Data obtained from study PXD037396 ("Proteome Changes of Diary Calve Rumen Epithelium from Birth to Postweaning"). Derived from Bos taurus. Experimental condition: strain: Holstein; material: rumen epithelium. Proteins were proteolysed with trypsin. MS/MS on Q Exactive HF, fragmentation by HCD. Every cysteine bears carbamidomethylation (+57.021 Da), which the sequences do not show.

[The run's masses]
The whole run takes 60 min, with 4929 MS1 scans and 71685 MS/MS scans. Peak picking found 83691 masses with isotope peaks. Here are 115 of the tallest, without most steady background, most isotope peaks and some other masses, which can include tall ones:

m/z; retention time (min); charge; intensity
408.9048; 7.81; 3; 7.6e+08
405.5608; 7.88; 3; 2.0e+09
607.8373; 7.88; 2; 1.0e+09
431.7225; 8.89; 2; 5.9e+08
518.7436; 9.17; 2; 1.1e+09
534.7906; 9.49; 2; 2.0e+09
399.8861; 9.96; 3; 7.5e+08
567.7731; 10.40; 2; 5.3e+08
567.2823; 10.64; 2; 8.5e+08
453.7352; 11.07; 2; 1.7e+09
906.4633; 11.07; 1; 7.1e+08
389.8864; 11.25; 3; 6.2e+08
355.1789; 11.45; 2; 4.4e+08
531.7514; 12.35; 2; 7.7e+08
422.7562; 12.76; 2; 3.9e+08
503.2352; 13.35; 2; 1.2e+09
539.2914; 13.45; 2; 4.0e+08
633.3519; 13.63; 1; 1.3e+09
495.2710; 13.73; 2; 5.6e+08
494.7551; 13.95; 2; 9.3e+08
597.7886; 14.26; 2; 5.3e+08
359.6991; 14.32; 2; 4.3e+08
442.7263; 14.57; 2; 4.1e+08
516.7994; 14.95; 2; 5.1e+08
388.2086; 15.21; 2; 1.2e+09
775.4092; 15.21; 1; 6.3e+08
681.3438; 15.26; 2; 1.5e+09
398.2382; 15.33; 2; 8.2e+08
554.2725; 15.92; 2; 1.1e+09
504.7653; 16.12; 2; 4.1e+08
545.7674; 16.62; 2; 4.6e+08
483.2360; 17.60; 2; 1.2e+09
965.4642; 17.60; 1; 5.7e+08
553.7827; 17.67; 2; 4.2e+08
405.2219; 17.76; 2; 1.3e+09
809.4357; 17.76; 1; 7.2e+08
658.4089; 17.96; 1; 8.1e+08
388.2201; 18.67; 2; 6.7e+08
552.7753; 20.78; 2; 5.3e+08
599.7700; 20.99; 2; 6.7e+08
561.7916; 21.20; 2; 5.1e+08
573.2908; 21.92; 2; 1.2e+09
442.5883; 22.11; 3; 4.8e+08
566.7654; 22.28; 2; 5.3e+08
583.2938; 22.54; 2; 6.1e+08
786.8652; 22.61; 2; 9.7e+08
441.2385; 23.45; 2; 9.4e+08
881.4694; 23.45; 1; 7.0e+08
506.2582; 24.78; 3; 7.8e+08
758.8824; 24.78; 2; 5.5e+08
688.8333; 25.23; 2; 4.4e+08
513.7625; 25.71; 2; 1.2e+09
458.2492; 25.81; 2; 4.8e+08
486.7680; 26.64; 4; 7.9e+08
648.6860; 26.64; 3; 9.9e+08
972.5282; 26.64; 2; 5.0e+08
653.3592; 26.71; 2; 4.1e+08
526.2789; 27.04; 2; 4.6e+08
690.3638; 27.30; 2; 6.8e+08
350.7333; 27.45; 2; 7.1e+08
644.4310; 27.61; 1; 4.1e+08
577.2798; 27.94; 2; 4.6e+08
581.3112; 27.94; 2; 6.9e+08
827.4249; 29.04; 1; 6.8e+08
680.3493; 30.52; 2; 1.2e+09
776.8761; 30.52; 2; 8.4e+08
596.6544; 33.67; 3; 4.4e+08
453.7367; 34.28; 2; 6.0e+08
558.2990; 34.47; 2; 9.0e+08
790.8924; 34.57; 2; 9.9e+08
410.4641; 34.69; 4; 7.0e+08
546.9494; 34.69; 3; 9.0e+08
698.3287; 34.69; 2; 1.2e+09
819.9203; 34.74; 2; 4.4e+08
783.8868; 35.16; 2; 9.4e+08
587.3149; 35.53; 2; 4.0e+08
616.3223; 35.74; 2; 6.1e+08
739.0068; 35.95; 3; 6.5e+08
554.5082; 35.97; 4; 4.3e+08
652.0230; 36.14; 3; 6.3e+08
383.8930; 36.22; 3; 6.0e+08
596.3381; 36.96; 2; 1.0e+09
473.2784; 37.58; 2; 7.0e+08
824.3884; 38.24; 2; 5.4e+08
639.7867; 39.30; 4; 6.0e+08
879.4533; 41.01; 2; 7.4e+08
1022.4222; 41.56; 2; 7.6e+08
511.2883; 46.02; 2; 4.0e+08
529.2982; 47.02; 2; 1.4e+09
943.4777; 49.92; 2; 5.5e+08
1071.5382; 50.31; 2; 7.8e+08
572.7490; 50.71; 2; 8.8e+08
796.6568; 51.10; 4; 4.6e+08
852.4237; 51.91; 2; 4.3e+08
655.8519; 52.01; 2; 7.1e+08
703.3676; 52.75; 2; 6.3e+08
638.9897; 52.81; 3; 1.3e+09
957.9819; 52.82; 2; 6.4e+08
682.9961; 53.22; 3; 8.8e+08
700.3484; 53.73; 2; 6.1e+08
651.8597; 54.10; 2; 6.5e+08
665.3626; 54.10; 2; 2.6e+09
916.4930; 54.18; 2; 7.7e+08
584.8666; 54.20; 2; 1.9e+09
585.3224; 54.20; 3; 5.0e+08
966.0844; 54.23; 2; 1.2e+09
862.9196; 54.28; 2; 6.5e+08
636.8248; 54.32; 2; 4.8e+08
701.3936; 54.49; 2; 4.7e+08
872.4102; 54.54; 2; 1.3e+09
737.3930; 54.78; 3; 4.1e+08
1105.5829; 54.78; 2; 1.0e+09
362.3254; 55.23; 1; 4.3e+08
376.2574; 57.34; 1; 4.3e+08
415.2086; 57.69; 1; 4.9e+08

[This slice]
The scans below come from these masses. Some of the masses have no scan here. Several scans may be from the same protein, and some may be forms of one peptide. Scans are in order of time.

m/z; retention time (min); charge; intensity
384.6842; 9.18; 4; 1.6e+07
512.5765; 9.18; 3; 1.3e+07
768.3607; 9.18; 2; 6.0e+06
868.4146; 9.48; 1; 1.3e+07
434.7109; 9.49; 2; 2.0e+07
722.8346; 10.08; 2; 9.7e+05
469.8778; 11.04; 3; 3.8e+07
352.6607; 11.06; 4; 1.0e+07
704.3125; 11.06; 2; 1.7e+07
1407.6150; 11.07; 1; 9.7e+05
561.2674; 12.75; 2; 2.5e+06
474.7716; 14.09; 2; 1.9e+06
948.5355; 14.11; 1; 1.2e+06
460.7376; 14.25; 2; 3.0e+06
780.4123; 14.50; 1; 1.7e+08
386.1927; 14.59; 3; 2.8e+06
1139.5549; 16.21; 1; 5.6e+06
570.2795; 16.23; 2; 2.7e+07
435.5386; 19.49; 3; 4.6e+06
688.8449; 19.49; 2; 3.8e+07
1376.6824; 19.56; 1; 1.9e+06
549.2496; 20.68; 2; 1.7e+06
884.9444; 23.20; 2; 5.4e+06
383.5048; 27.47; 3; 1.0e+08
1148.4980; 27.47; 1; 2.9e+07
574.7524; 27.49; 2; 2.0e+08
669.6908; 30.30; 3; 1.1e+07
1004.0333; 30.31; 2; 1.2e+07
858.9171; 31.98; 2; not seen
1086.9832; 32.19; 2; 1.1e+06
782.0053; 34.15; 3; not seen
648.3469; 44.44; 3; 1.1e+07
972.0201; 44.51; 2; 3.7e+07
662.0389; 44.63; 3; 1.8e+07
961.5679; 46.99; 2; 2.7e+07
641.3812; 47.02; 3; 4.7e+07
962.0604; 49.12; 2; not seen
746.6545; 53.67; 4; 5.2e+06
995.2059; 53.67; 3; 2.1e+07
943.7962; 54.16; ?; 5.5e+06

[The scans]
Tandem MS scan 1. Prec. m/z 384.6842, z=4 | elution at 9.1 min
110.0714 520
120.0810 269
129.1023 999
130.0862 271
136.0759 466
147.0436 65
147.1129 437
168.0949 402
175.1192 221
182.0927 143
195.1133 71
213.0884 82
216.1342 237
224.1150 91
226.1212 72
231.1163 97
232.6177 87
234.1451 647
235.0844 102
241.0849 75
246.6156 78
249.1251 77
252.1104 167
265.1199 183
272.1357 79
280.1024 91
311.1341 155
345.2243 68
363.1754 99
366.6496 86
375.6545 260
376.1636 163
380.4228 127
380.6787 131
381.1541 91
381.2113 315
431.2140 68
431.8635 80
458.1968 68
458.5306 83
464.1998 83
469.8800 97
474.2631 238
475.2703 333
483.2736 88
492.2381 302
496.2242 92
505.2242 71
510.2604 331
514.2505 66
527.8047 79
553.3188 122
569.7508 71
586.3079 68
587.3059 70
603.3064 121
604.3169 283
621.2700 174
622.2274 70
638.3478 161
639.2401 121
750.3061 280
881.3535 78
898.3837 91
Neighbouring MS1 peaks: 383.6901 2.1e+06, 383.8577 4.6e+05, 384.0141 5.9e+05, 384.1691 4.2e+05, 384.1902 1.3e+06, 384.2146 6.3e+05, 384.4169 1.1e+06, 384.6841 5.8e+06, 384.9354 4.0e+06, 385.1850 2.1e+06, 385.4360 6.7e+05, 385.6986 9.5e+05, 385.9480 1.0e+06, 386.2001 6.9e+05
Candidate: KNHEEEMKEFSK (prob. 99%)
Annotation:
- 110.07: imm H
- 120.08: imm F
- 129.10: y1-H2O
- 130.09: y1-NH3
- 147.11: y1
- 182.09: b3-NH3++
- 216.13: y2-H2O
- 224.12: int. NH-CO
- 226.12: b2-NH3
- 234.15: y2
- 246.62: b4-NH3++
- 252.11: int. NH
- 311.13: b5-NH3++
- 363.18: b3-NH3
- 375.65: b6-NH3++
- 380.42: precursor-NH3++++
- 381.15: int. NHE
- 381.21: y3
- 431.86: y10+++
- 469.88: y11+++
- 492.24: y4-H2O
- 505.22: b8-NH3++
- 510.26: y4
- 514.25: y8++
- 569.75: b9-NH3++
- 621.27: b5-NH3
- 638.35: y5
- 750.31: b6-NH3
- 881.35: b7-NH3
- 898.38: b7

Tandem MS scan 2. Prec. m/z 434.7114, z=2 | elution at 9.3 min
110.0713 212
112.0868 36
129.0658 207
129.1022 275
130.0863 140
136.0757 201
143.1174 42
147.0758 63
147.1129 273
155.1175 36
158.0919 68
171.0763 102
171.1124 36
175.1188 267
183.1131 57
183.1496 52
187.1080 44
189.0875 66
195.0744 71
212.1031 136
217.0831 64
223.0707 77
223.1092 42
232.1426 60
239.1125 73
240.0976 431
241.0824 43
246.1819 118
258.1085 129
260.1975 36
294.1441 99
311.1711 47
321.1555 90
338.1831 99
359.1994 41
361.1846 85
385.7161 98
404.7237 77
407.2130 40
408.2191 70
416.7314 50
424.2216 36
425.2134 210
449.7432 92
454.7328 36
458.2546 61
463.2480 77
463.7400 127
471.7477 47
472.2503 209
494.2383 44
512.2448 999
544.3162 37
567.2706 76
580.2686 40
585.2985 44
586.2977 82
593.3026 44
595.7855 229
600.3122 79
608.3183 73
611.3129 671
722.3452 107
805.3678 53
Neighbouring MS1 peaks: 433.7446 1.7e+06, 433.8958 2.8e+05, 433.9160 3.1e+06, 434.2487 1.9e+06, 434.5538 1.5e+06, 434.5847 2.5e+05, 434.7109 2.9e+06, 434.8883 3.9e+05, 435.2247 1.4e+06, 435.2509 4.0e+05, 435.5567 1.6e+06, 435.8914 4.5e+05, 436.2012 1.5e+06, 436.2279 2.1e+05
Candidate: EQVSSYR (prob. 99%)
Annotation:
- 112.09: imm R-NH3
- 136.08: imm Y
- 158.09: y1-NH3
- 175.12: y1
- 187.11: int. VS
- 240.10: b2-H2O
- 241.08: b2-NH3
- 258.11: b2
- 321.16: y2-NH3
- 338.18: y2
- 361.18: y6-H2O++
- 425.21: y3
- 494.24: y4-H2O
- 512.24: y4
- 593.30: y5-H2O
- 611.31: y5
- 722.35: y6-NH3

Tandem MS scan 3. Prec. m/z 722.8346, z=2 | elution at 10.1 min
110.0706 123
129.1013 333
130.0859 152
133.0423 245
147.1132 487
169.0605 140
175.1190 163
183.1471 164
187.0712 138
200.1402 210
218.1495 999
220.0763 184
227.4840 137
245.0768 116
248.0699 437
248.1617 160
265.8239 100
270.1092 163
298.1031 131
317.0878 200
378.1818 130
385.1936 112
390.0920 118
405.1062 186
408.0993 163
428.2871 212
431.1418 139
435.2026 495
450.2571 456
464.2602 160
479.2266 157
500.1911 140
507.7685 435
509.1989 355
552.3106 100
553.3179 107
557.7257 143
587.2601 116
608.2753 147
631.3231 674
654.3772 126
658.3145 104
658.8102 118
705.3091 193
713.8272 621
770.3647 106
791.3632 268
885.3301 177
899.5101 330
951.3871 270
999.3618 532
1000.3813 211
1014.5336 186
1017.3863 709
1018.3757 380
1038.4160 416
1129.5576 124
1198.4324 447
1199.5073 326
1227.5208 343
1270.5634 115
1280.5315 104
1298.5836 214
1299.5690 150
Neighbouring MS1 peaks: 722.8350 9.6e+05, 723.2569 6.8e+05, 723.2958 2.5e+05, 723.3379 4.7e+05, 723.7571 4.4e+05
Candidate: EGEDN[Deamidated]SNRNPIAK (prob. 95%)
Annotation:
- 129.10: y1-H2O
- 130.09: y1-NH3
- 147.11: y1
- 169.06: b2-H2O
- 187.07: b2
- 200.14: y2-H2O
- 218.15: y2
- 245.08: int. ED
- 298.10: b3-H2O
- 385.19: int. NRN
- 428.29: y4
- 431.14: b4
- 450.26: y8++
- 500.19: b9-H2O++
- 507.77: y9++
- 509.20: b9++
- 557.73: b10++
- 658.31: y12++
- 658.81: y12++ iso1
- 713.83: precursor-H2O++
- 885.33: b8-H2O
- 899.51: y8
- 999.36: b9-H2O
- 1014.53: y9
- 1017.39: b9
- 1129.56: y10
- 1227.52: b11
- 1280.53: b12-H2O

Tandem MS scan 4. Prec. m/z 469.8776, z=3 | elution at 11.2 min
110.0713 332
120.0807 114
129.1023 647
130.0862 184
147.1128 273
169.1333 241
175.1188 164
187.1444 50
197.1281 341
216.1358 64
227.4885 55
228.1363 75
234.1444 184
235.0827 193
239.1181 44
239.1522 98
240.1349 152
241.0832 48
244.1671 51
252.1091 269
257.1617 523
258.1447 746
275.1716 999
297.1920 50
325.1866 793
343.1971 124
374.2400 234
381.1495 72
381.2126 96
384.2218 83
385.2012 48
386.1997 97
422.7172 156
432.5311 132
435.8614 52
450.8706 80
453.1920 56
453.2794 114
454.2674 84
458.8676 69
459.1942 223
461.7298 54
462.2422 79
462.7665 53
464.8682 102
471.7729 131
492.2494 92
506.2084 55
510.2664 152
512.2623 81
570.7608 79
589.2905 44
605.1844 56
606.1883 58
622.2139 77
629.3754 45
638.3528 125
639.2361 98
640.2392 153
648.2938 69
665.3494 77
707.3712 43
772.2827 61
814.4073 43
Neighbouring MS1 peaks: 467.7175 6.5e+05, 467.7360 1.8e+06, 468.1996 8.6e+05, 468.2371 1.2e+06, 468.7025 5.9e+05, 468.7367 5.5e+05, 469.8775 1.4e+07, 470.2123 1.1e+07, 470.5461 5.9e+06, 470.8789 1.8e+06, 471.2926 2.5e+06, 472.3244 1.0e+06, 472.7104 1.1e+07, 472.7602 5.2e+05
Against scan 1, this peptide measures about 128.10 Da lighter. The peaks in common include scan 1's y1, y2, y3 and y5.
Candidate: NHEEEMKEFSK (prob. 99%)
Annotation:
- 110.07: imm H
- 120.08: imm F
- 129.10: y1-H2O
- 130.09: y1-NH3
- 147.11: y1
- 216.14: y2-H2O
- 234.14: y2
- 235.08: b2-NH3
- 252.11: b2
- 381.15: b3
- 381.21: y3
- 385.20: y6++
- 492.25: y4-H2O
- 622.21: b5-NH3
- 638.35: y5
- 639.24: b5

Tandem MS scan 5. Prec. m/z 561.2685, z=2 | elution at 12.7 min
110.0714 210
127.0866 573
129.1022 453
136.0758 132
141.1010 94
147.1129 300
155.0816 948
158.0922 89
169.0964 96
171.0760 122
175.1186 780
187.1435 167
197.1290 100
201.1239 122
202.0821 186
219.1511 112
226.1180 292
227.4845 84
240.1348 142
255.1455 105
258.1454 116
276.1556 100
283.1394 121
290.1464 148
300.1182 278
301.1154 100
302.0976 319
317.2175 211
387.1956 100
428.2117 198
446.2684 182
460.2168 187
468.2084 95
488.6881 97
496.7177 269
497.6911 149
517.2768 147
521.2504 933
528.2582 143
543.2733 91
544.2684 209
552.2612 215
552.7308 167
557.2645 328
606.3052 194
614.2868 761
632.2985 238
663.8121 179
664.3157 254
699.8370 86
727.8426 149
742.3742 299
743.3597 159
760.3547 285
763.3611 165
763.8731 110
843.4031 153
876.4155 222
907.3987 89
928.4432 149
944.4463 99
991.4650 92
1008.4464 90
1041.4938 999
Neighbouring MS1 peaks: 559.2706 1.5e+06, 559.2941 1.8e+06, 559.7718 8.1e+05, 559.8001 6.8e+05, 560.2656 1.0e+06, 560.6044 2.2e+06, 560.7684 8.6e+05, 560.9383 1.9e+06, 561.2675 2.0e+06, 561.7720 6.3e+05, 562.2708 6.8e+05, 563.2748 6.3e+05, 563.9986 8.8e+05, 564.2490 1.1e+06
Candidate: LTM[Oxidation]QN[Deamidated]LNDR (prob. 45%); ITM[Oxidation]QN[Deamidated]LNDR (prob. 45%)
The sequence fits with Ile and with Leu.
Annotation for the first candidate:
- 158.09: y1-NH3
- 175.12: y1
- 187.14: a2
- 197.13: b2-H2O
- 290.15: y2
- 517.28: y4
- 552.26: precursor-H2O++
- 614.29: y5-H2O
- 632.30: y5
- 760.35: y6
- 907.40: y7
- 944.45: y8-CH4SO
- 1008.45: y8

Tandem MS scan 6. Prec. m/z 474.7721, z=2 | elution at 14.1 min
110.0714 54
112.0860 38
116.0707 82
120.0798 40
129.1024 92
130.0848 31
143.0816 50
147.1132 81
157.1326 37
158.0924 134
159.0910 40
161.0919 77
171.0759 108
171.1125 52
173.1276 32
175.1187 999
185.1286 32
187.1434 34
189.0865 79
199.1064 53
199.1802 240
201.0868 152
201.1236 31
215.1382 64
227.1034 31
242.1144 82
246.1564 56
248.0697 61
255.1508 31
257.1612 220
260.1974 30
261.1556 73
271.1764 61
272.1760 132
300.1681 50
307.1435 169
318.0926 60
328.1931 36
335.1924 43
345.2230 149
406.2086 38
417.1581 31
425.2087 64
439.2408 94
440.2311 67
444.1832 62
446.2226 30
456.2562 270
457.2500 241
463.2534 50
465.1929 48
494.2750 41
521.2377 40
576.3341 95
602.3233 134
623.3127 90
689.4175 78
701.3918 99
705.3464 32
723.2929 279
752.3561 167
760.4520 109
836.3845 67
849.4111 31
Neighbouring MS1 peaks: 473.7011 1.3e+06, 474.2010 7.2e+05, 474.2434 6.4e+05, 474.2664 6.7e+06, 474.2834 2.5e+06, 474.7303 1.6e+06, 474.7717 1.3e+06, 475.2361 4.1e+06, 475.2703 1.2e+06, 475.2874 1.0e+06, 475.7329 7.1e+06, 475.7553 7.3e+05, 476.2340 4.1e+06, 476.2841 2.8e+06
Candidate: STALIQTSK (prob. 90%)
Annotation:
- 129.10: y1-H2O
- 130.08: y1-NH3
- 147.11: y1
- 161.09: a2
- 171.08: b2-H2O
- 189.09: b2
- 242.11: b3-H2O
- 335.19: y3
- 446.22: y4-NH3
- 463.25: y4
- 576.33: y5
- 689.42: y6
- 760.45: y7

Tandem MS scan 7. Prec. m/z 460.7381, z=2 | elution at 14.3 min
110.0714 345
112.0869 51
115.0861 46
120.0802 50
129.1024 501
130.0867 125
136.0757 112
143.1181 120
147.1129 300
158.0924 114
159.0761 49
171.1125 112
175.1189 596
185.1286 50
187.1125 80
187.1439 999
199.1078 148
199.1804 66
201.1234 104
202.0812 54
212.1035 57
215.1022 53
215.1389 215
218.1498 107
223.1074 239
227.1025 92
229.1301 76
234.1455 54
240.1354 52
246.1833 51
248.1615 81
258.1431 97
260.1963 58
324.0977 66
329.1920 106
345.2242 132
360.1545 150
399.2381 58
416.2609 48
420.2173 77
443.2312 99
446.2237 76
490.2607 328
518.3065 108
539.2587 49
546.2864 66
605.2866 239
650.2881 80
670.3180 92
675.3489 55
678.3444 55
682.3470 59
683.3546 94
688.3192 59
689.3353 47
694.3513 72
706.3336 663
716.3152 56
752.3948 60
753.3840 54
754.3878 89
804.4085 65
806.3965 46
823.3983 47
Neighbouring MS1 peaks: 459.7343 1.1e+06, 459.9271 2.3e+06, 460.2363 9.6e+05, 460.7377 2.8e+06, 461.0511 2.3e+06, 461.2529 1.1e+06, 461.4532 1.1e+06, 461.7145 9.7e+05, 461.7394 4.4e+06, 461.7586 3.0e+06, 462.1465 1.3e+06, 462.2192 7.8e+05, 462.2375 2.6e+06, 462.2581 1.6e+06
Candidate: TLTN[Deamidated]SLDR (prob. 99%)
Annotation:
- 112.09: imm R-NH3
- 158.09: y1-NH3
- 175.12: y1
- 187.14: a2
- 215.14: b2
- 490.26: y4
- 605.29: y5
- 688.32: y6-H2O
- 706.33: y6

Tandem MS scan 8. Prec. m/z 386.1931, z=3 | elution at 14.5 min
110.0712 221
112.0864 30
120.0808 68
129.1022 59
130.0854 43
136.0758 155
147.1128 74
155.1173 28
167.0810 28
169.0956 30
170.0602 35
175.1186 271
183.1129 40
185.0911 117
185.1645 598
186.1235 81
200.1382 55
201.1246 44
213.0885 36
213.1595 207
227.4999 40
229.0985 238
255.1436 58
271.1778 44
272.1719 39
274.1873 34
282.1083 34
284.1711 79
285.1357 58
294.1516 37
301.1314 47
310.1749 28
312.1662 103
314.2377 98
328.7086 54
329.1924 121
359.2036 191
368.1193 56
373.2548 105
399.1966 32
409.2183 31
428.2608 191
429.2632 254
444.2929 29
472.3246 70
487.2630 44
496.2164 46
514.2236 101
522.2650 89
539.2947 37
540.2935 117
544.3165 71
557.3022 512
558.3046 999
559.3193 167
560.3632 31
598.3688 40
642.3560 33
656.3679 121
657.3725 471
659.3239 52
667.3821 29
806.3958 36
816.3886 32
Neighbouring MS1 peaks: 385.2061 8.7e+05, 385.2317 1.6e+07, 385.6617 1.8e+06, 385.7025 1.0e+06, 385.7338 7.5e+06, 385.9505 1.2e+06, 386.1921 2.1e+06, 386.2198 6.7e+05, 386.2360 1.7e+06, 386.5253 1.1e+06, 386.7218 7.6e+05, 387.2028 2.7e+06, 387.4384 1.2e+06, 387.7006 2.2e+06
Candidate: NVHFHYPSR (prob. 98%)
Annotation:
- 110.07: imm H
- 112.09: imm R-NH3
- 120.08: imm F
- 136.08: imm Y
- 175.12: y1
- 186.12: a2
- 359.20: y3
- 522.27: y4
- 659.32: y5
- 806.40: y6
Further peaks fit a co-eluting peptide: IVEVGPR/2 at m/z 385.23, with b2 213.16, y2 272.17, y3 329.19, y4 428.26, y5 557.30, y6 656.37

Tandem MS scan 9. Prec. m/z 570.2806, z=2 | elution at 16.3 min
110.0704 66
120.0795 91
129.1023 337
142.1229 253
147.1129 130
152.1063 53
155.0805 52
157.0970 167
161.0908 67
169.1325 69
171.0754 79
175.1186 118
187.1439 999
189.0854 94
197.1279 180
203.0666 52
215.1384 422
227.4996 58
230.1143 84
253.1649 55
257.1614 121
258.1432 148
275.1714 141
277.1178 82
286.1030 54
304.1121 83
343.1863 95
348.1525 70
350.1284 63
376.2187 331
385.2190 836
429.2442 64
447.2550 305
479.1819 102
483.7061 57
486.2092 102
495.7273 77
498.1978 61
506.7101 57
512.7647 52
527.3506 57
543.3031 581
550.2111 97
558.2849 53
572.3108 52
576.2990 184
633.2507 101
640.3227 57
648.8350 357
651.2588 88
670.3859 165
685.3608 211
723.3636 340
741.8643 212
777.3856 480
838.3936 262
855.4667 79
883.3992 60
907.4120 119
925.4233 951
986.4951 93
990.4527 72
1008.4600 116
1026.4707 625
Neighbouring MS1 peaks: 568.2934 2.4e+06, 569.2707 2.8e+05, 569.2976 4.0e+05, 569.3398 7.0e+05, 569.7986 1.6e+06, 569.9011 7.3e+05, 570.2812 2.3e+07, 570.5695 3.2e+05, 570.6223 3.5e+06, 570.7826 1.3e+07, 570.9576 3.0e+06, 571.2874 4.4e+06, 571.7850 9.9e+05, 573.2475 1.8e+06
Candidate: ITSDFEATQK (prob. 99%)
Annotation:
- 120.08: imm F
- 129.10: y1-H2O
- 147.11: y1
- 161.09: int. TS-CO
- 171.08: int. TS-H2O
- 187.14: a2
- 189.09: int. TS
- 197.13: b2-H2O
- 203.07: int. SD
- 215.14: b2
- 230.11: int. TQ
- 257.16: y2-H2O
- 258.14: y2-NH3
- 275.17: y2
- 277.12: int. FE
- 286.10: int. TSD-H2O
- 304.11: int. TSD
- 348.15: int. FEA
- 376.22: y3
- 429.24: y4-H2O
- 447.26: y4
- 558.28: y5-H2O
- 576.30: y5
- 723.36: y6
- 838.39: y7
- 907.41: y8-H2O
- 925.42: y8
- 1008.46: y9-H2O
- 1026.47: y9

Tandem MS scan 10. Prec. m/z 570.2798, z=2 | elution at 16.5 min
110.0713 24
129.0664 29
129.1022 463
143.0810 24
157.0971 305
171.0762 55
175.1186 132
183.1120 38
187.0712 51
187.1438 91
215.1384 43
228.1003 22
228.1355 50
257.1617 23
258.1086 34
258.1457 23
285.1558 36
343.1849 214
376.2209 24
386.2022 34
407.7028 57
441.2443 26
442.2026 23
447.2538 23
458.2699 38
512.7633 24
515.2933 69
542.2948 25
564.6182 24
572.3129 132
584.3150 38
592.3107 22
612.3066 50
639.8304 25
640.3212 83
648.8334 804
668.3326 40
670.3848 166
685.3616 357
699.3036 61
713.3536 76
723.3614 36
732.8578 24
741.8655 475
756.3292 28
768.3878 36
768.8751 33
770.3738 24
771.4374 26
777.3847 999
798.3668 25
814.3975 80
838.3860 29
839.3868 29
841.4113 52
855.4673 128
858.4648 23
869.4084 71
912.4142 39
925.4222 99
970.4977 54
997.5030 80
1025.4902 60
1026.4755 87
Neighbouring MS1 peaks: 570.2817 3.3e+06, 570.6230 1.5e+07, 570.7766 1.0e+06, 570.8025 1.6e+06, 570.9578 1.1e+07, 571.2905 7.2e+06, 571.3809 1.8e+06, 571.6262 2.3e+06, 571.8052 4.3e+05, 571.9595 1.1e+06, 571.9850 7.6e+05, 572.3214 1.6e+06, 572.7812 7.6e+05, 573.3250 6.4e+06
The same precursor as scan 9 and at about the same time. Recurring here: that scan's b2, y3, y4, y6, y7, y8 and y9.
Candidate: ITSDFEATQK (prob. 90%)
Annotation:
- 129.10: y1-H2O
- 187.14: a2
- 215.14: b2
- 257.16: y2-H2O
- 258.15: y2-NH3
- 376.22: y3
- 447.25: y4
- 723.36: y6
- 838.39: y7
- 839.39: y7 iso1
- 925.42: y8
- 1026.48: y9

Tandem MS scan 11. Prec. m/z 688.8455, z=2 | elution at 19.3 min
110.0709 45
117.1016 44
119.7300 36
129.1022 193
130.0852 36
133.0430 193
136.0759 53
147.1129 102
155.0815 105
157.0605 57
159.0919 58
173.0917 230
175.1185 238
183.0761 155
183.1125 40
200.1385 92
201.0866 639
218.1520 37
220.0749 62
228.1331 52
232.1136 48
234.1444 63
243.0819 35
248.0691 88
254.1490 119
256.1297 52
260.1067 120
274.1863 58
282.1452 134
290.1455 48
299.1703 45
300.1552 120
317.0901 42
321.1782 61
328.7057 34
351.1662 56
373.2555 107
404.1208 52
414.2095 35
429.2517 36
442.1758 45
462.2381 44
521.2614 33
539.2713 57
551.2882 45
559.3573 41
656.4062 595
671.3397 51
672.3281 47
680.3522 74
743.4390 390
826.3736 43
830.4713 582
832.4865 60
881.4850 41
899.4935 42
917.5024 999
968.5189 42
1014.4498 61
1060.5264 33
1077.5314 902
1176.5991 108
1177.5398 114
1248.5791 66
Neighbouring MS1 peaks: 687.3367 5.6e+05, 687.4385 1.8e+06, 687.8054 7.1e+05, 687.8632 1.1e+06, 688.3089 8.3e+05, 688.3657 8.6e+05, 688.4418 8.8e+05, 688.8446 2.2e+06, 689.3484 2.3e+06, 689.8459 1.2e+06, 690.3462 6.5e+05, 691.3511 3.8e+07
Candidate: EAVCSSSPSVVVR (prob. 99%)
Annotation:
- 133.04: imm C(cam)
- 173.09: a2
- 175.12: y1
- 183.08: b2-H2O
- 201.09: b2
- 220.07: int. CS-CO
- 248.07: int. CS
- 260.11: int. VC
- 274.19: y2
- 282.15: b3-H2O
- 300.16: b3
- 328.71: y6++
- 373.26: y3
- 442.18: b4-H2O
- 539.27: y10++
- 559.36: y5
- 656.41: y6
- 743.44: y7
- 830.47: y8
- 899.49: y9-H2O
- 917.50: y9
- 1077.53: y10
- 1176.60: y11

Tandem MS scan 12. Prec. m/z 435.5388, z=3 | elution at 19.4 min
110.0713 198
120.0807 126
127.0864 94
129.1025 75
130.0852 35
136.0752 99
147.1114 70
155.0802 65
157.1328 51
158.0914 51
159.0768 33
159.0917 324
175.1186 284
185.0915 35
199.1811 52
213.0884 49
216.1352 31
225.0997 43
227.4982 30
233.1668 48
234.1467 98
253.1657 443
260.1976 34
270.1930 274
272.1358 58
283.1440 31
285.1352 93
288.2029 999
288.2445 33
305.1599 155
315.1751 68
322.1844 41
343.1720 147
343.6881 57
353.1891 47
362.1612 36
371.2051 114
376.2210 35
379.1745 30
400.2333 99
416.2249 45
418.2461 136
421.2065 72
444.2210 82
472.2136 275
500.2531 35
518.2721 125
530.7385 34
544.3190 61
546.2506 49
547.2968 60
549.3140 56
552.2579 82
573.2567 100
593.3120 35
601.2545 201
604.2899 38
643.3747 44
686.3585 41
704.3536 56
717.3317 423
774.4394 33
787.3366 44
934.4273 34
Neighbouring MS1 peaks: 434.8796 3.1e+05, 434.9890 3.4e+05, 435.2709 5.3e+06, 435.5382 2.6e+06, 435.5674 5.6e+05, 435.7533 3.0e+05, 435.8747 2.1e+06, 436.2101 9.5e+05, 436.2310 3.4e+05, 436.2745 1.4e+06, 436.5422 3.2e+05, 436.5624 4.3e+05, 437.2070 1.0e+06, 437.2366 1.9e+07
Candidate: RDAEEWFHSK (prob. 99%)
Annotation:
- 110.07: imm H
- 120.08: imm F
- 129.10: y1-H2O
- 130.09: y1-NH3
- 147.11: y1
- 159.09: imm W
- 216.14: y2-H2O
- 234.15: y2
- 272.14: b2
- 315.18: a3
- 343.17: b3
- 353.19: y3-H2O
- 371.21: y3
- 444.22: a4
- 472.21: b4
- 500.25: y4-H2O
- 518.27: y4
- 601.25: b5
- 704.35: y5
- 787.34: b6

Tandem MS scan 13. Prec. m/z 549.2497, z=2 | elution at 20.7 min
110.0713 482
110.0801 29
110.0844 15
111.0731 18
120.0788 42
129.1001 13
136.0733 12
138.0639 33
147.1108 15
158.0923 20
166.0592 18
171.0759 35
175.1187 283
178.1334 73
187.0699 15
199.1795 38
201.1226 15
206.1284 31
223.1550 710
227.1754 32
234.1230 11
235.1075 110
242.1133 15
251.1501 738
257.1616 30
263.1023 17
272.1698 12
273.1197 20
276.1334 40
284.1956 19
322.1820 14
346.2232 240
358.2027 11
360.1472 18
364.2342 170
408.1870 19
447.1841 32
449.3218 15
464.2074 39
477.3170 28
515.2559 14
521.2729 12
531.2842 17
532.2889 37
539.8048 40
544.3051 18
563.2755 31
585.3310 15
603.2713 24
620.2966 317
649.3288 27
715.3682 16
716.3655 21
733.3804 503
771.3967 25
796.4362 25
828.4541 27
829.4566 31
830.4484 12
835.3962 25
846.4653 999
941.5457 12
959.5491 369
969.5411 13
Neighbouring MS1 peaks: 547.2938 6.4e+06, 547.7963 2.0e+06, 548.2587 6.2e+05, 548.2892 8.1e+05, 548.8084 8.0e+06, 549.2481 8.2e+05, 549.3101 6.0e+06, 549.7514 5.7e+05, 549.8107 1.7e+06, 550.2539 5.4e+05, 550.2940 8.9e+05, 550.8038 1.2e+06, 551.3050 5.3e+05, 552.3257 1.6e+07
Candidate: DFGEGAINM[Oxidation]K (prob. 90%)
Annotation:
- 120.08: imm F
- 129.10: y1-H2O
- 147.11: y1
- 235.11: a2
- 263.10: b2
- 276.13: y2-H2O
- 408.19: y3
- 521.27: y4
- 585.33: y6-CH4SO
- 649.33: y6
- 771.40: y8-CH4SO
- 835.40: y8
Further peaks fit a co-eluting peptide: HLIIGVSSDR/2 at m/z 548.81, with y1 175.12, b2 251.15, b3 364.23, y4 464.21, b4 477.32, y5 563.28, y6 620.30, y7 733.38, y8 846.47, y9 959.55

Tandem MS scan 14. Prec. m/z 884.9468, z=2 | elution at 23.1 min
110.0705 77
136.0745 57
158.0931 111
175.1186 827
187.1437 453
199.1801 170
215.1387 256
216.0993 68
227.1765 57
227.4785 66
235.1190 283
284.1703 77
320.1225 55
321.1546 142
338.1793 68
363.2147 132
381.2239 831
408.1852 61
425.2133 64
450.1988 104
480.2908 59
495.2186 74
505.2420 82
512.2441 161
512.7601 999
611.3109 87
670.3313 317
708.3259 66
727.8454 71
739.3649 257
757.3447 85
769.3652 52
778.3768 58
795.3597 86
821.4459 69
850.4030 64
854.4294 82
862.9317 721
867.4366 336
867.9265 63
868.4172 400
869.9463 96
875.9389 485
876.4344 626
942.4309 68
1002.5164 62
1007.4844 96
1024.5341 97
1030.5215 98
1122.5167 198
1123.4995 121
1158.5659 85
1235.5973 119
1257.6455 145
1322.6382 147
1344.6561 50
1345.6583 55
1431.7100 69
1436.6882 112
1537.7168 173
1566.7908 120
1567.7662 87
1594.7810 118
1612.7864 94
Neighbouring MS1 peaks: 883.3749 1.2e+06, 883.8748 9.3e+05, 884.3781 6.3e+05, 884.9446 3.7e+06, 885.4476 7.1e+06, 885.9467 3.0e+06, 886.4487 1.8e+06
Relative to scan 2, the neutral mass is about 900.47 Da heavier. The peaks in common include scan 2's y1, y2, y3, y4 and y5. Moved by the same mass: scan 2's b2 to 1158.57 (b10 here).
Candidate: TLTNSLDREQVSSYR (prob. 99%)
Annotation:
- 136.07: imm Y
- 158.09: y1-NH3
- 175.12: y1
- 187.14: a2
- 215.14: b2
- 216.10: int. TN
- 321.15: y2-NH3
- 338.18: y2
- 408.19: y3-NH3
- 425.21: y3
- 495.22: y4-NH3
- 512.24: y4
- 512.76: y8++
- 611.31: y5
- 670.33: y11++
- 739.36: y6
- 769.37: y13-NH3++
- 850.40: y7-H2O
- 868.42: y7
- 875.94: precursor-H2O++
- 876.43: precursor-NH3++
- 1002.52: a9
- 1007.48: y8-NH3
- 1024.53: y8
- 1030.52: b9
- 1122.52: y9-NH3
- 1158.57: b10
- 1235.60: y10-NH3
- 1257.65: b11
- 1322.64: y11-NH3
- 1344.66: b12
- 1345.66: b12 iso1
- 1431.71: b13
- 1436.69: y12-NH3
- 1537.72: y13-NH3
- 1594.78: b14

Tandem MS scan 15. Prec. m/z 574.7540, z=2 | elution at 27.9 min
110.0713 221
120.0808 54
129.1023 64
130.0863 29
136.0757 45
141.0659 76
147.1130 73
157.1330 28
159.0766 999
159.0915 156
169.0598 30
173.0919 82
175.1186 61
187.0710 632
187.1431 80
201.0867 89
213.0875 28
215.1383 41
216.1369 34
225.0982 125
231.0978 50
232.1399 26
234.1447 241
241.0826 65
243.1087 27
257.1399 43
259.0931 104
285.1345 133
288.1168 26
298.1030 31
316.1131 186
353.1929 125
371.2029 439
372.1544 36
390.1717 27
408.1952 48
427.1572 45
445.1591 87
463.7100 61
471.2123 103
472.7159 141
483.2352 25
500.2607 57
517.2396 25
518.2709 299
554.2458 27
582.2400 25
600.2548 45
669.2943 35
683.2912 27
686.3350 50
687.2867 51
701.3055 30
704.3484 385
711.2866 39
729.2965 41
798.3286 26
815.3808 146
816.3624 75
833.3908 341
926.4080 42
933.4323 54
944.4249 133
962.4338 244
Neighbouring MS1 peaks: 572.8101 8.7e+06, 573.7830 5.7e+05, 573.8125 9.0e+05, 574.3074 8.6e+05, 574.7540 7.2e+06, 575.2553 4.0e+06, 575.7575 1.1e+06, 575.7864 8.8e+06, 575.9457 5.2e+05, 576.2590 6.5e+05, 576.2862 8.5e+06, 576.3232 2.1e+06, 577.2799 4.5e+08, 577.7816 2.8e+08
Relative to scan 12, this peptide measures about 156.10 Da lighter. Shared peaks include scan 12's y1, y2, y3, y4 and y5. Shifted by that mass: scan 12's b3 to 187.07 (b2 here), b4 to 316.11 (b3 here), b5 to 445.16 (b4 here).
Candidate: DAEEWFHSK (prob. 99%)
Annotation:
- 110.07: imm H
- 120.08: imm F
- 129.10: y1-H2O
- 130.09: y1-NH3
- 147.11: y1
- 159.08: a2
- 159.09: imm W
- 169.06: b2-H2O
- 173.09: int. AE-CO
- 187.07: b2
- 201.09: int. AE
- 216.14: y2-H2O
- 225.10: int. HS
- 231.10: int. EE-CO
- 234.14: y2
- 241.08: int. EE-H2O
- 257.14: int. FH-CO
- 259.09: int. EE
- 285.13: int. FH
- 288.12: a3
- 298.10: b3-H2O
- 316.11: b3
- 353.19: y3-H2O
- 371.20: y3
- 408.20: y6-H2O++
- 445.16: b4
- 471.21: int. WFH
- 472.72: y7-H2O++
- 500.26: y4-H2O
- 517.24: y8++
- 518.27: y4
- 600.25: int. EWFH
- 686.34: y5-H2O
- 704.35: y5
- 815.38: y6-H2O
- 816.36: y6-NH3
- 833.39: y6
- 944.42: y7-H2O
- 962.43: y7

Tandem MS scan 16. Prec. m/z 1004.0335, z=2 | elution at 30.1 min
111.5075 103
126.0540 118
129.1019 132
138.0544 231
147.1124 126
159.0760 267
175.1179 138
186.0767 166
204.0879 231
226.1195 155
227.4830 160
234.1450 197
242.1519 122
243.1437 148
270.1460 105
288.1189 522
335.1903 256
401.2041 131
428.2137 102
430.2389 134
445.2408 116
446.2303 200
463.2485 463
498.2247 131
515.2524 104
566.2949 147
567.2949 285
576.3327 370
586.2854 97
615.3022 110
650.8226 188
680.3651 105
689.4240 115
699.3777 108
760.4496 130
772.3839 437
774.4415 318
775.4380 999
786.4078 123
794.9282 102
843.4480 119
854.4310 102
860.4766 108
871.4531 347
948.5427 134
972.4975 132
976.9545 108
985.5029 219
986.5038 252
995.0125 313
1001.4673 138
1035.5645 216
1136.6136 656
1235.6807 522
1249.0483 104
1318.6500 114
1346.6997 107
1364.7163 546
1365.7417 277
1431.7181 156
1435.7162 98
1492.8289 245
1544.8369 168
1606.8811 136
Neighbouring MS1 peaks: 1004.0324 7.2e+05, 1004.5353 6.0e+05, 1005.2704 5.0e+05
Relative to scan 6, the neutral mass is about 1058.52 Da heavier. Recurring here: scan 6's y1, y3, y4, y5, y6 and y7.
Candidate: SAELNKEVTSSTALIQTSK (prob. 99%)
Annotation:
- 129.10: y1-H2O
- 147.11: y1
- 159.08: b2
- 234.15: y2
- 242.15: int. IQ
- 243.14: int. NK
- 288.12: b3
- 335.19: y3
- 401.20: b4
- 428.21: int. AELN
- 445.24: y4-H2O
- 446.23: y4-NH3
- 463.25: y4
- 498.22: b5-NH3
- 515.25: b5
- 576.33: y5
- 615.30: b12-H2O++
- 650.82: b13-H2O++
- 689.42: y6
- 760.45: y7
- 772.38: b7
- 794.93: y15-H2O++
- 854.43: b8-NH3
- 860.48: y16++
- 871.45: b8
- 948.54: y9
- 972.50: b9
- 995.01: precursor-H2O++
- 1035.56: y10
- 1136.61: y11
- 1235.68: y12
- 1318.65: b13
- 1346.70: y13-H2O
- 1364.72: y13
- 1431.72: b14
- 1492.83: y14
- 1544.84: b15
- 1606.88: y15

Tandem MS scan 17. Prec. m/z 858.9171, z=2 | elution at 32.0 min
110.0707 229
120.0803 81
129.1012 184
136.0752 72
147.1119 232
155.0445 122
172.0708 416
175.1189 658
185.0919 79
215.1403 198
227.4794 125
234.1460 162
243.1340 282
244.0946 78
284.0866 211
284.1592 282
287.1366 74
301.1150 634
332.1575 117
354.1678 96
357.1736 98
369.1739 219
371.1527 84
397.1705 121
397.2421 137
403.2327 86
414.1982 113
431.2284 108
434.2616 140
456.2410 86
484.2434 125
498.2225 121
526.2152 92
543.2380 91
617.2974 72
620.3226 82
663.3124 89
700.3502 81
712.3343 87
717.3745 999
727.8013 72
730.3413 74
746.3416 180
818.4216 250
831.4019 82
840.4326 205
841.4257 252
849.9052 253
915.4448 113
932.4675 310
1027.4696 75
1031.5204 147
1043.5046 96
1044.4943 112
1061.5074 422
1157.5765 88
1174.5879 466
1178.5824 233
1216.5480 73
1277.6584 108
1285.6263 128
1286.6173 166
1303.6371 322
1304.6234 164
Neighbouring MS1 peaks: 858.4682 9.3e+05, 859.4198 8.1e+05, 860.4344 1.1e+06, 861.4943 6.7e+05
Candidate: GNELELENTPGESLSK (prob. 99%)
Annotation:
- 129.10: y1-H2O
- 147.11: y1
- 155.04: b2-NH3
- 172.07: b2
- 215.14: int. EL-CO
- 234.15: y2
- 243.13: int. EL
- 284.09: b3-NH3
- 301.12: b3
- 357.17: int. NEL
- 371.15: int. PGES
- 397.17: b4-NH3
- 414.20: b4
- 434.26: y4
- 526.22: b5-NH3
- 543.24: b5
- 620.32: y6
- 700.35: y7-NH3
- 717.37: y7
- 818.42: y8
- 849.91: precursor-H2O++
- 915.44: y9-NH3
- 932.47: y9
- 1043.50: y10-H2O
- 1044.49: y10-NH3
- 1061.51: y10
- 1157.58: y11-NH3
- 1174.59: y11
- 1285.63: y12-H2O
- 1286.62: y12-NH3
- 1303.64: y12

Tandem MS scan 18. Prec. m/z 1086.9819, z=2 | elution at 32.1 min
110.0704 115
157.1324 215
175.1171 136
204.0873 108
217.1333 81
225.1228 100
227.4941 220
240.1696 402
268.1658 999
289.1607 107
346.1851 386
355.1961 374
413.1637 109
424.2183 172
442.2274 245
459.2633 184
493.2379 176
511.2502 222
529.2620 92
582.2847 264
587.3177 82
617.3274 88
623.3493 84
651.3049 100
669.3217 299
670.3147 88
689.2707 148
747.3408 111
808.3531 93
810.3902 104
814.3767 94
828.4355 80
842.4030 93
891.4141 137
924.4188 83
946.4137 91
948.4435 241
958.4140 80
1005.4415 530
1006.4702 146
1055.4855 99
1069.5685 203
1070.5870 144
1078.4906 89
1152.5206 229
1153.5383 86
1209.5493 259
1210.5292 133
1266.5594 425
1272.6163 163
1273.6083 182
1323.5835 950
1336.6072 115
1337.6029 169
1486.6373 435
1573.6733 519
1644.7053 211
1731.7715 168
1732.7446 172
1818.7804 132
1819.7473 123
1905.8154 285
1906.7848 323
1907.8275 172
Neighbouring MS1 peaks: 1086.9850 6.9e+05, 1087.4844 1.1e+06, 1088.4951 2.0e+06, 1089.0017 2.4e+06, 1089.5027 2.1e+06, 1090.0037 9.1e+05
Candidate: [Delta:H(2)C(2)]-LQSSSASYGGGFGGGSCQLGGGR (prob. 85%); none of these (prob. 15%)
Annotation:
- 175.12: y1
- 240.17: a2
- 268.17: b2
- 289.16: y3
- 346.19: y4
- 355.20: b3
- 424.22: b4-H2O
- 442.23: b4
- 459.26: y5
- 511.25: b5-H2O
- 529.26: b5
- 582.28: b6-H2O
- 587.32: y6
- 669.32: b7-H2O
- 670.31: b7-NH3
- 891.41: y9
- 946.41: b10-H2O
- 948.44: y10
- 1005.44: y11
- 1078.49: precursor-NH3++
- 1152.52: y12
- 1209.55: y13
- 1266.56: y14
- 1323.58: y15
- 1486.64: y16
- 1573.67: y17
- 1644.71: y18
- 1731.77: y19
- 1818.78: y20
- 1905.82: y21

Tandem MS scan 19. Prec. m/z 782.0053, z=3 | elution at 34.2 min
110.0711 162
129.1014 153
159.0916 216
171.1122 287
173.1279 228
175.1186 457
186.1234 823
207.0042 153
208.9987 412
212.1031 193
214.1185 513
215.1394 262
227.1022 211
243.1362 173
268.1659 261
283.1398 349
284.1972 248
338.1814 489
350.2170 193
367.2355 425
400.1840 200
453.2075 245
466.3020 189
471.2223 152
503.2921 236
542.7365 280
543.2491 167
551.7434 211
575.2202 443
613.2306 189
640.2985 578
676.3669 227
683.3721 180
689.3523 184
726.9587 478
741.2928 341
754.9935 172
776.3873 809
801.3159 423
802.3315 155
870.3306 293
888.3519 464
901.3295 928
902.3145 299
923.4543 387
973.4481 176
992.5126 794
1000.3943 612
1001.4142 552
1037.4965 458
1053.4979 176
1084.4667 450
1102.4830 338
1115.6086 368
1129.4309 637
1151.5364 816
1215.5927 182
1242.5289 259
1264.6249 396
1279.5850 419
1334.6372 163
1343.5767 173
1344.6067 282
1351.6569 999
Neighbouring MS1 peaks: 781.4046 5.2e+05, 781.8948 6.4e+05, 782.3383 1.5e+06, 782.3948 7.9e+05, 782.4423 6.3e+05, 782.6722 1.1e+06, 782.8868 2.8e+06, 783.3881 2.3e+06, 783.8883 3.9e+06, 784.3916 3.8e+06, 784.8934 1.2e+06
Candidate: RCEEPESLTLEVCQCDYR (prob. 99%)
Annotation:
- 175.12: y1
- 338.18: y2
- 453.21: y3
- 542.74: b9-H2O++
- 551.74: b9++
- 575.22: b4
- 613.23: y4
- 741.29: y5
- 801.32: b6
- 870.33: b7-H2O
- 888.35: b7
- 901.33: y6
- 1000.39: y7
- 1084.47: b9-H2O
- 1102.48: b9
- 1129.43: y8
- 1242.53: y9
- 1343.58: y10
- 1344.61: b11
Further peaks fit a co-eluting peptide: NVSLNNFSADQVTR/2 at m/z 782.89, with b2 214.12, y4 503.29, y6 689.35, y7 776.39, y8 923.45, y9 1037.50, y10 1151.54, y11 1264.62, y12 1351.66

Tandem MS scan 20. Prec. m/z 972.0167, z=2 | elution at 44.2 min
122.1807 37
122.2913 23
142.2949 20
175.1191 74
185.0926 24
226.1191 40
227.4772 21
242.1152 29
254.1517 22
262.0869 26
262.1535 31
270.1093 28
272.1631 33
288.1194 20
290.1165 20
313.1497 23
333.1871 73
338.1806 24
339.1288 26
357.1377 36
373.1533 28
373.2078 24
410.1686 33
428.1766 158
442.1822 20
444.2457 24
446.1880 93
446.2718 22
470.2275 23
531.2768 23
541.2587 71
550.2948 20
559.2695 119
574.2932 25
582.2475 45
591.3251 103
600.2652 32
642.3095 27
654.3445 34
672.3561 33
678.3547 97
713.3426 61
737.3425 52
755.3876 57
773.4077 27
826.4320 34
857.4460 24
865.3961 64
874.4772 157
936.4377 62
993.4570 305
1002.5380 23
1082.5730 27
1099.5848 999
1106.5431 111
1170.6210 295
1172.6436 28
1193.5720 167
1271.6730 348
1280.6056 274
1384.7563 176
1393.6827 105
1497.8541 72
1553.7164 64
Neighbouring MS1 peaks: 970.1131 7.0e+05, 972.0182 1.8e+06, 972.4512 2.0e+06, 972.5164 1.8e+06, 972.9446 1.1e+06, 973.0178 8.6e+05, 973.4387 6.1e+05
Candidate: DATSALLTAPQPVSPGVYR (prob. 99%)
Annotation:
- 175.12: y1
- 185.09: int. SP
- 226.12: int. PQ
- 242.12: int. SPG
- 254.15: int. PGV
- 270.11: b3-H2O
- 288.12: b3
- 338.18: y2
- 357.14: b4-H2O
- 373.21: int. TSAL
- 428.18: b5-H2O
- 446.19: b5
- 531.28: a6
- 541.26: b6-H2O
- 550.29: y10++
- 559.27: b6
- 574.29: y5-NH3
- 591.33: y5
- 654.34: b7-H2O
- 672.36: b7
- 678.35: y6
- 755.39: b8-H2O
- 773.41: b8
- 826.43: b9-H2O
- 857.45: y8-NH3
- 874.48: y8
- 1002.54: y9
- 1082.57: y10-NH3
- 1099.58: y10
- 1170.62: y11
- 1271.67: y12
- 1384.76: y13
- 1497.85: y14

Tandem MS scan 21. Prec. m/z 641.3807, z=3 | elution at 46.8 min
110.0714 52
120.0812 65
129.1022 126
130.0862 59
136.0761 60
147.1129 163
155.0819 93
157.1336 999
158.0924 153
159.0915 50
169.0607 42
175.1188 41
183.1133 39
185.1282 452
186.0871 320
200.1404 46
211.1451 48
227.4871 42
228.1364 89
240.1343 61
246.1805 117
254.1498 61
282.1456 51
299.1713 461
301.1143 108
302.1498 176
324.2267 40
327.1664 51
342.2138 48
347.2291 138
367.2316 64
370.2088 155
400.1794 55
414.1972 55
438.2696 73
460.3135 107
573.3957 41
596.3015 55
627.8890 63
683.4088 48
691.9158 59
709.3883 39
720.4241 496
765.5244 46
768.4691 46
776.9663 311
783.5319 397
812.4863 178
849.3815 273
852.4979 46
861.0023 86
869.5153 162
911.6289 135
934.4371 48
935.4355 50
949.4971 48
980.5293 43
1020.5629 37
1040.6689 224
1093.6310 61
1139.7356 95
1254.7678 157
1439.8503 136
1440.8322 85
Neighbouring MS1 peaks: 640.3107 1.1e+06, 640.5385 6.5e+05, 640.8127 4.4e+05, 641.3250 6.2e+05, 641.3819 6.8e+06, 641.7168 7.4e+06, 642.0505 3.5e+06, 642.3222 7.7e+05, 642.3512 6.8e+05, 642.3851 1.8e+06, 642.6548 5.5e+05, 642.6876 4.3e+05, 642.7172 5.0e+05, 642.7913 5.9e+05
Candidate: ALNALGQDVEKPLILTVK (prob. 99%)
Annotation:
- 129.10: y1-H2O
- 130.09: y1-NH3
- 147.11: y1
- 157.13: a2
- 158.09: int. NA-CO
- 185.13: b2
- 186.09: int. NA
- 200.14: int. LN-CO
- 211.15: int. PL
- 228.14: int. LN
- 246.18: y2
- 282.15: b3-NH3
- 299.17: b3
- 301.11: int. GQD
- 324.23: int. PLI
- 342.21: a4
- 347.23: y3
- 370.21: b4
- 400.18: int. GQDV
- 414.20: int. LGQD
- 460.31: y4
- 573.40: y5
- 627.89: y11++
- 683.41: y12-NH3++
- 691.92: y12++
- 720.42: y13++
- 765.52: y7-H2O
- 776.97: y14++
- 783.53: y7
- 812.49: y15++
- 861.00: y16-NH3++
- 869.52: y16++
- 911.63: y8
- 1040.67: y9
- 1139.74: y10
- 1254.77: y11
- 1439.85: y13

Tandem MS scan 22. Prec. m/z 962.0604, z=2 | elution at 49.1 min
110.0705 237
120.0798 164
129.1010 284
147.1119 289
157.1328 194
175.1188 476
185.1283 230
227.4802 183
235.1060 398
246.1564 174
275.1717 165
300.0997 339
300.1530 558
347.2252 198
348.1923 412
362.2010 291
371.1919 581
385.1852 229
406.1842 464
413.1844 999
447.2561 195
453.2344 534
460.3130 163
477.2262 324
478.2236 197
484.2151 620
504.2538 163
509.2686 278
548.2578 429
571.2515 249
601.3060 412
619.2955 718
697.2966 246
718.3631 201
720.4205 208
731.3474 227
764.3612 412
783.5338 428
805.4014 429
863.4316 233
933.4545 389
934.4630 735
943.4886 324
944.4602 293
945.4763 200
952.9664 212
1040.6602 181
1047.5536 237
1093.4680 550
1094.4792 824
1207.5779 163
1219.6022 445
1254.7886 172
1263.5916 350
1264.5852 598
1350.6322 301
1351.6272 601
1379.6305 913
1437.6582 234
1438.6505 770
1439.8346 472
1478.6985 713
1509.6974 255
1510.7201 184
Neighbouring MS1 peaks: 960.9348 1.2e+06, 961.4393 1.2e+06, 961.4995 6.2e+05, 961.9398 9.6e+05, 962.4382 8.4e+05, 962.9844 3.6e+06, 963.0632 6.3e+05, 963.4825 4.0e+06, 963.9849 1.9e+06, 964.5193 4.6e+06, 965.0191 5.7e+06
Relative to scan 21, this peptide measures about 0.99 Da heavier. Recurring here: scan 21's y1, y3, y4, y7, y9, y11, y13 and y13++. Moved by the same mass: scan 21's b3 to 300.15, b4 to 371.19.
Candidate: ALN[Deamidated]ALGQDVEKPLILTVK (prob. 99%)
Annotation:
- 129.10: y1-H2O
- 147.11: y1
- 157.13: a2
- 185.13: b2
- 300.15: b3
- 347.23: y3
- 371.19: b4
- 460.31: y4
- 720.42: y13++
- 783.53: y7
- 1040.66: y9
- 1219.60: b12-H2O
- 1254.79: y11
- 1439.83: y13

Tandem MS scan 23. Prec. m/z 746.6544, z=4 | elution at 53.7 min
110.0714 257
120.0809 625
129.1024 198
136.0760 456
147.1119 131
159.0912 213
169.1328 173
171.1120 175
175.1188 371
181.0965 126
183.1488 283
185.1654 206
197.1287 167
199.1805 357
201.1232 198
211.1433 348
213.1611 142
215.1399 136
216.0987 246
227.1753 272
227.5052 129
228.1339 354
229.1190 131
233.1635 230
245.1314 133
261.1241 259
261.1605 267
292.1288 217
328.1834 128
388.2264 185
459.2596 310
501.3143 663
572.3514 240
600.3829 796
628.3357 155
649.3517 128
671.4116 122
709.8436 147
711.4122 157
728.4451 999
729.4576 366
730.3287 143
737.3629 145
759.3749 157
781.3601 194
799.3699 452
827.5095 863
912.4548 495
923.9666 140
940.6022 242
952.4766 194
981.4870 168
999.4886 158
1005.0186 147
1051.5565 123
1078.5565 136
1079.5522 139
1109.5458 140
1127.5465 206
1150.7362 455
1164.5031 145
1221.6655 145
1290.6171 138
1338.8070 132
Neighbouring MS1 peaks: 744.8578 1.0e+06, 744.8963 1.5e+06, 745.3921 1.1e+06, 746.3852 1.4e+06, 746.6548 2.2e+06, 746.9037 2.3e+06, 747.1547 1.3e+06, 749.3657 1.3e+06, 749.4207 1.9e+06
Candidate: AEFHQSVISQYQVQSTPLIVQVINVR (prob. 99%)
Annotation:
- 110.07: imm H
- 120.08: imm F
- 136.08: imm Y
- 175.12: y1
- 183.15: int. PL-CO
- 185.17: int. VI-CO
- 199.18: int. LI-CO
- 201.12: int. IS
- 211.14: int. PL
- 213.16: int. VI
- 216.10: int. QS
- 227.18: int. LI
- 228.13: int. QV
- 292.13: int. QY
- 388.23: y3
- 501.31: y4
- 600.38: y5
- 709.84: b12++
- 711.41: y6-NH3
- 728.45: y6
- 759.37: b13++
- 781.36: b7-H2O
- 799.37: b7
- 827.51: y7
- 912.45: b8
- 940.60: y8
- 981.49: b9-H2O
- 999.49: b9
- 1109.55: b10-H2O
- 1127.55: b10
- 1150.74: y10
- 1290.62: b11
- 1338.81: y12

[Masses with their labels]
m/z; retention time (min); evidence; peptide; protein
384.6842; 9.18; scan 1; KNHEEEMKEFSK; KRT13
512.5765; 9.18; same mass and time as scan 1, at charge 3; KNHEEEMKEFSK; KRT13
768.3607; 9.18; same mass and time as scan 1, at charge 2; KNHEEEMKEFSK; KRT13
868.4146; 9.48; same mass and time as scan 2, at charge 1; EQVSSYR; DSG3
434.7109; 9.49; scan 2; EQVSSYR; DSG3
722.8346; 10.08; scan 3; EGEDN[Deamidated]SNRNPIAK; DSG3
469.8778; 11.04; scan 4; NHEEEMKEFSK; KRT13
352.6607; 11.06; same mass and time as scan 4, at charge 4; NHEEEMKEFSK; KRT13
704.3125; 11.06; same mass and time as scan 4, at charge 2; NHEEEMKEFSK; KRT13
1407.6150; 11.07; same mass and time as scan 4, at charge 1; NHEEEMKEFSK; KRT13
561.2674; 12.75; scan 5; LTM[Oxidation]QN[Deamidated]LNDR (I or L uncertain); KRT13 (or a close relative)
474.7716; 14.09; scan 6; STALIQTSK; KRT13
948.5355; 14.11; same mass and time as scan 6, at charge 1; STALIQTSK; KRT13
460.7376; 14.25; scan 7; TLTN[Deamidated]SLDR; DSG3
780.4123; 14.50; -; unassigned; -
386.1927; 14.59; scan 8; NVHFHYPSR; ABCB1
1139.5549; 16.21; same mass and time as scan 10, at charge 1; ITSDFEATQK; DSG3
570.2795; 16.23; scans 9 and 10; ITSDFEATQK; DSG3
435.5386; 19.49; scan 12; RDAEEWFHSK; KRT13
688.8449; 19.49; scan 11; EAVCSSSPSVVVR; DSG3
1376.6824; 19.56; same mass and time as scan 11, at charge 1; EAVCSSSPSVVVR; DSG3
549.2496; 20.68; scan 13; DFGEGAINM[Oxidation]K; DSG3
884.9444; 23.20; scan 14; TLTNSLDREQVSSYR; DSG3
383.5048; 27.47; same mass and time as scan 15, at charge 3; DAEEWFHSK; KRT13
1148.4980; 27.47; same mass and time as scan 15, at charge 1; DAEEWFHSK; KRT13
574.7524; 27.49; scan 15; DAEEWFHSK; KRT13
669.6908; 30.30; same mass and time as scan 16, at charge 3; SAELNKEVTSSTALIQTSK; KRT13
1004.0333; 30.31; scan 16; SAELNKEVTSSTALIQTSK; KRT13
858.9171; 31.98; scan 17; GNELELENTPGESLSK; ABCB1
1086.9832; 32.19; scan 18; [Delta:H(2)C(2)]-LQSSSASYGGGFGGGSCQLGGGR; KRT13
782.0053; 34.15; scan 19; RCEEPESLTLEVCQCDYR; DSG3
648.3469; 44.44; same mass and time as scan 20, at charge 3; DATSALLTAPQPVSPGVYR; DSG3
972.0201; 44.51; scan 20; DATSALLTAPQPVSPGVYR; DSG3
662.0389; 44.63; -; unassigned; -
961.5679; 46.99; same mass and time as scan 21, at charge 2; ALNALGQDVEKPLILTVK; DSG3
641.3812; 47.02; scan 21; ALNALGQDVEKPLILTVK; DSG3
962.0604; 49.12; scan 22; ALN[Deamidated]ALGQDVEKPLILTVK; DSG3
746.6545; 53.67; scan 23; AEFHQSVISQYQVQSTPLIVQVINVR; DSG3
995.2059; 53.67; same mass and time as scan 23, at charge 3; AEFHQSVISQYQVQSTPLIVQVINVR; DSG3
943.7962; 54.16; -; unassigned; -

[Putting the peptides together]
- Scans 1, 4, 5, 6, 12, 15, 16 and 18: 8 peptides of IF rod domain-containing protein (KRT13, A0A3Q1LJB2). These scans cover residues 5-27, 102-110, 237-248 and 286-314 of its 415 residues. 1 of the peptides could also come from a close relative.
- Scans 2, 3, 7, 9, 10, 11, 13, 14, 19, 20, 21, 22 and 23: 11 peptides of Desmoglein 3 (DSG3, E1BM91). These scans cover residues 59-81, 128-145, 219-233, 352-377, 499-511, 545-563, 575-592 and 765-774 of its 988 residues.
- Scans 8 and 17: 2 peptides of ATP binding cassette subfamily B member 1 (ABCB1, A0A3Q1MB23). These scans cover residues 404-412 and 640-655 of its 1267 residues.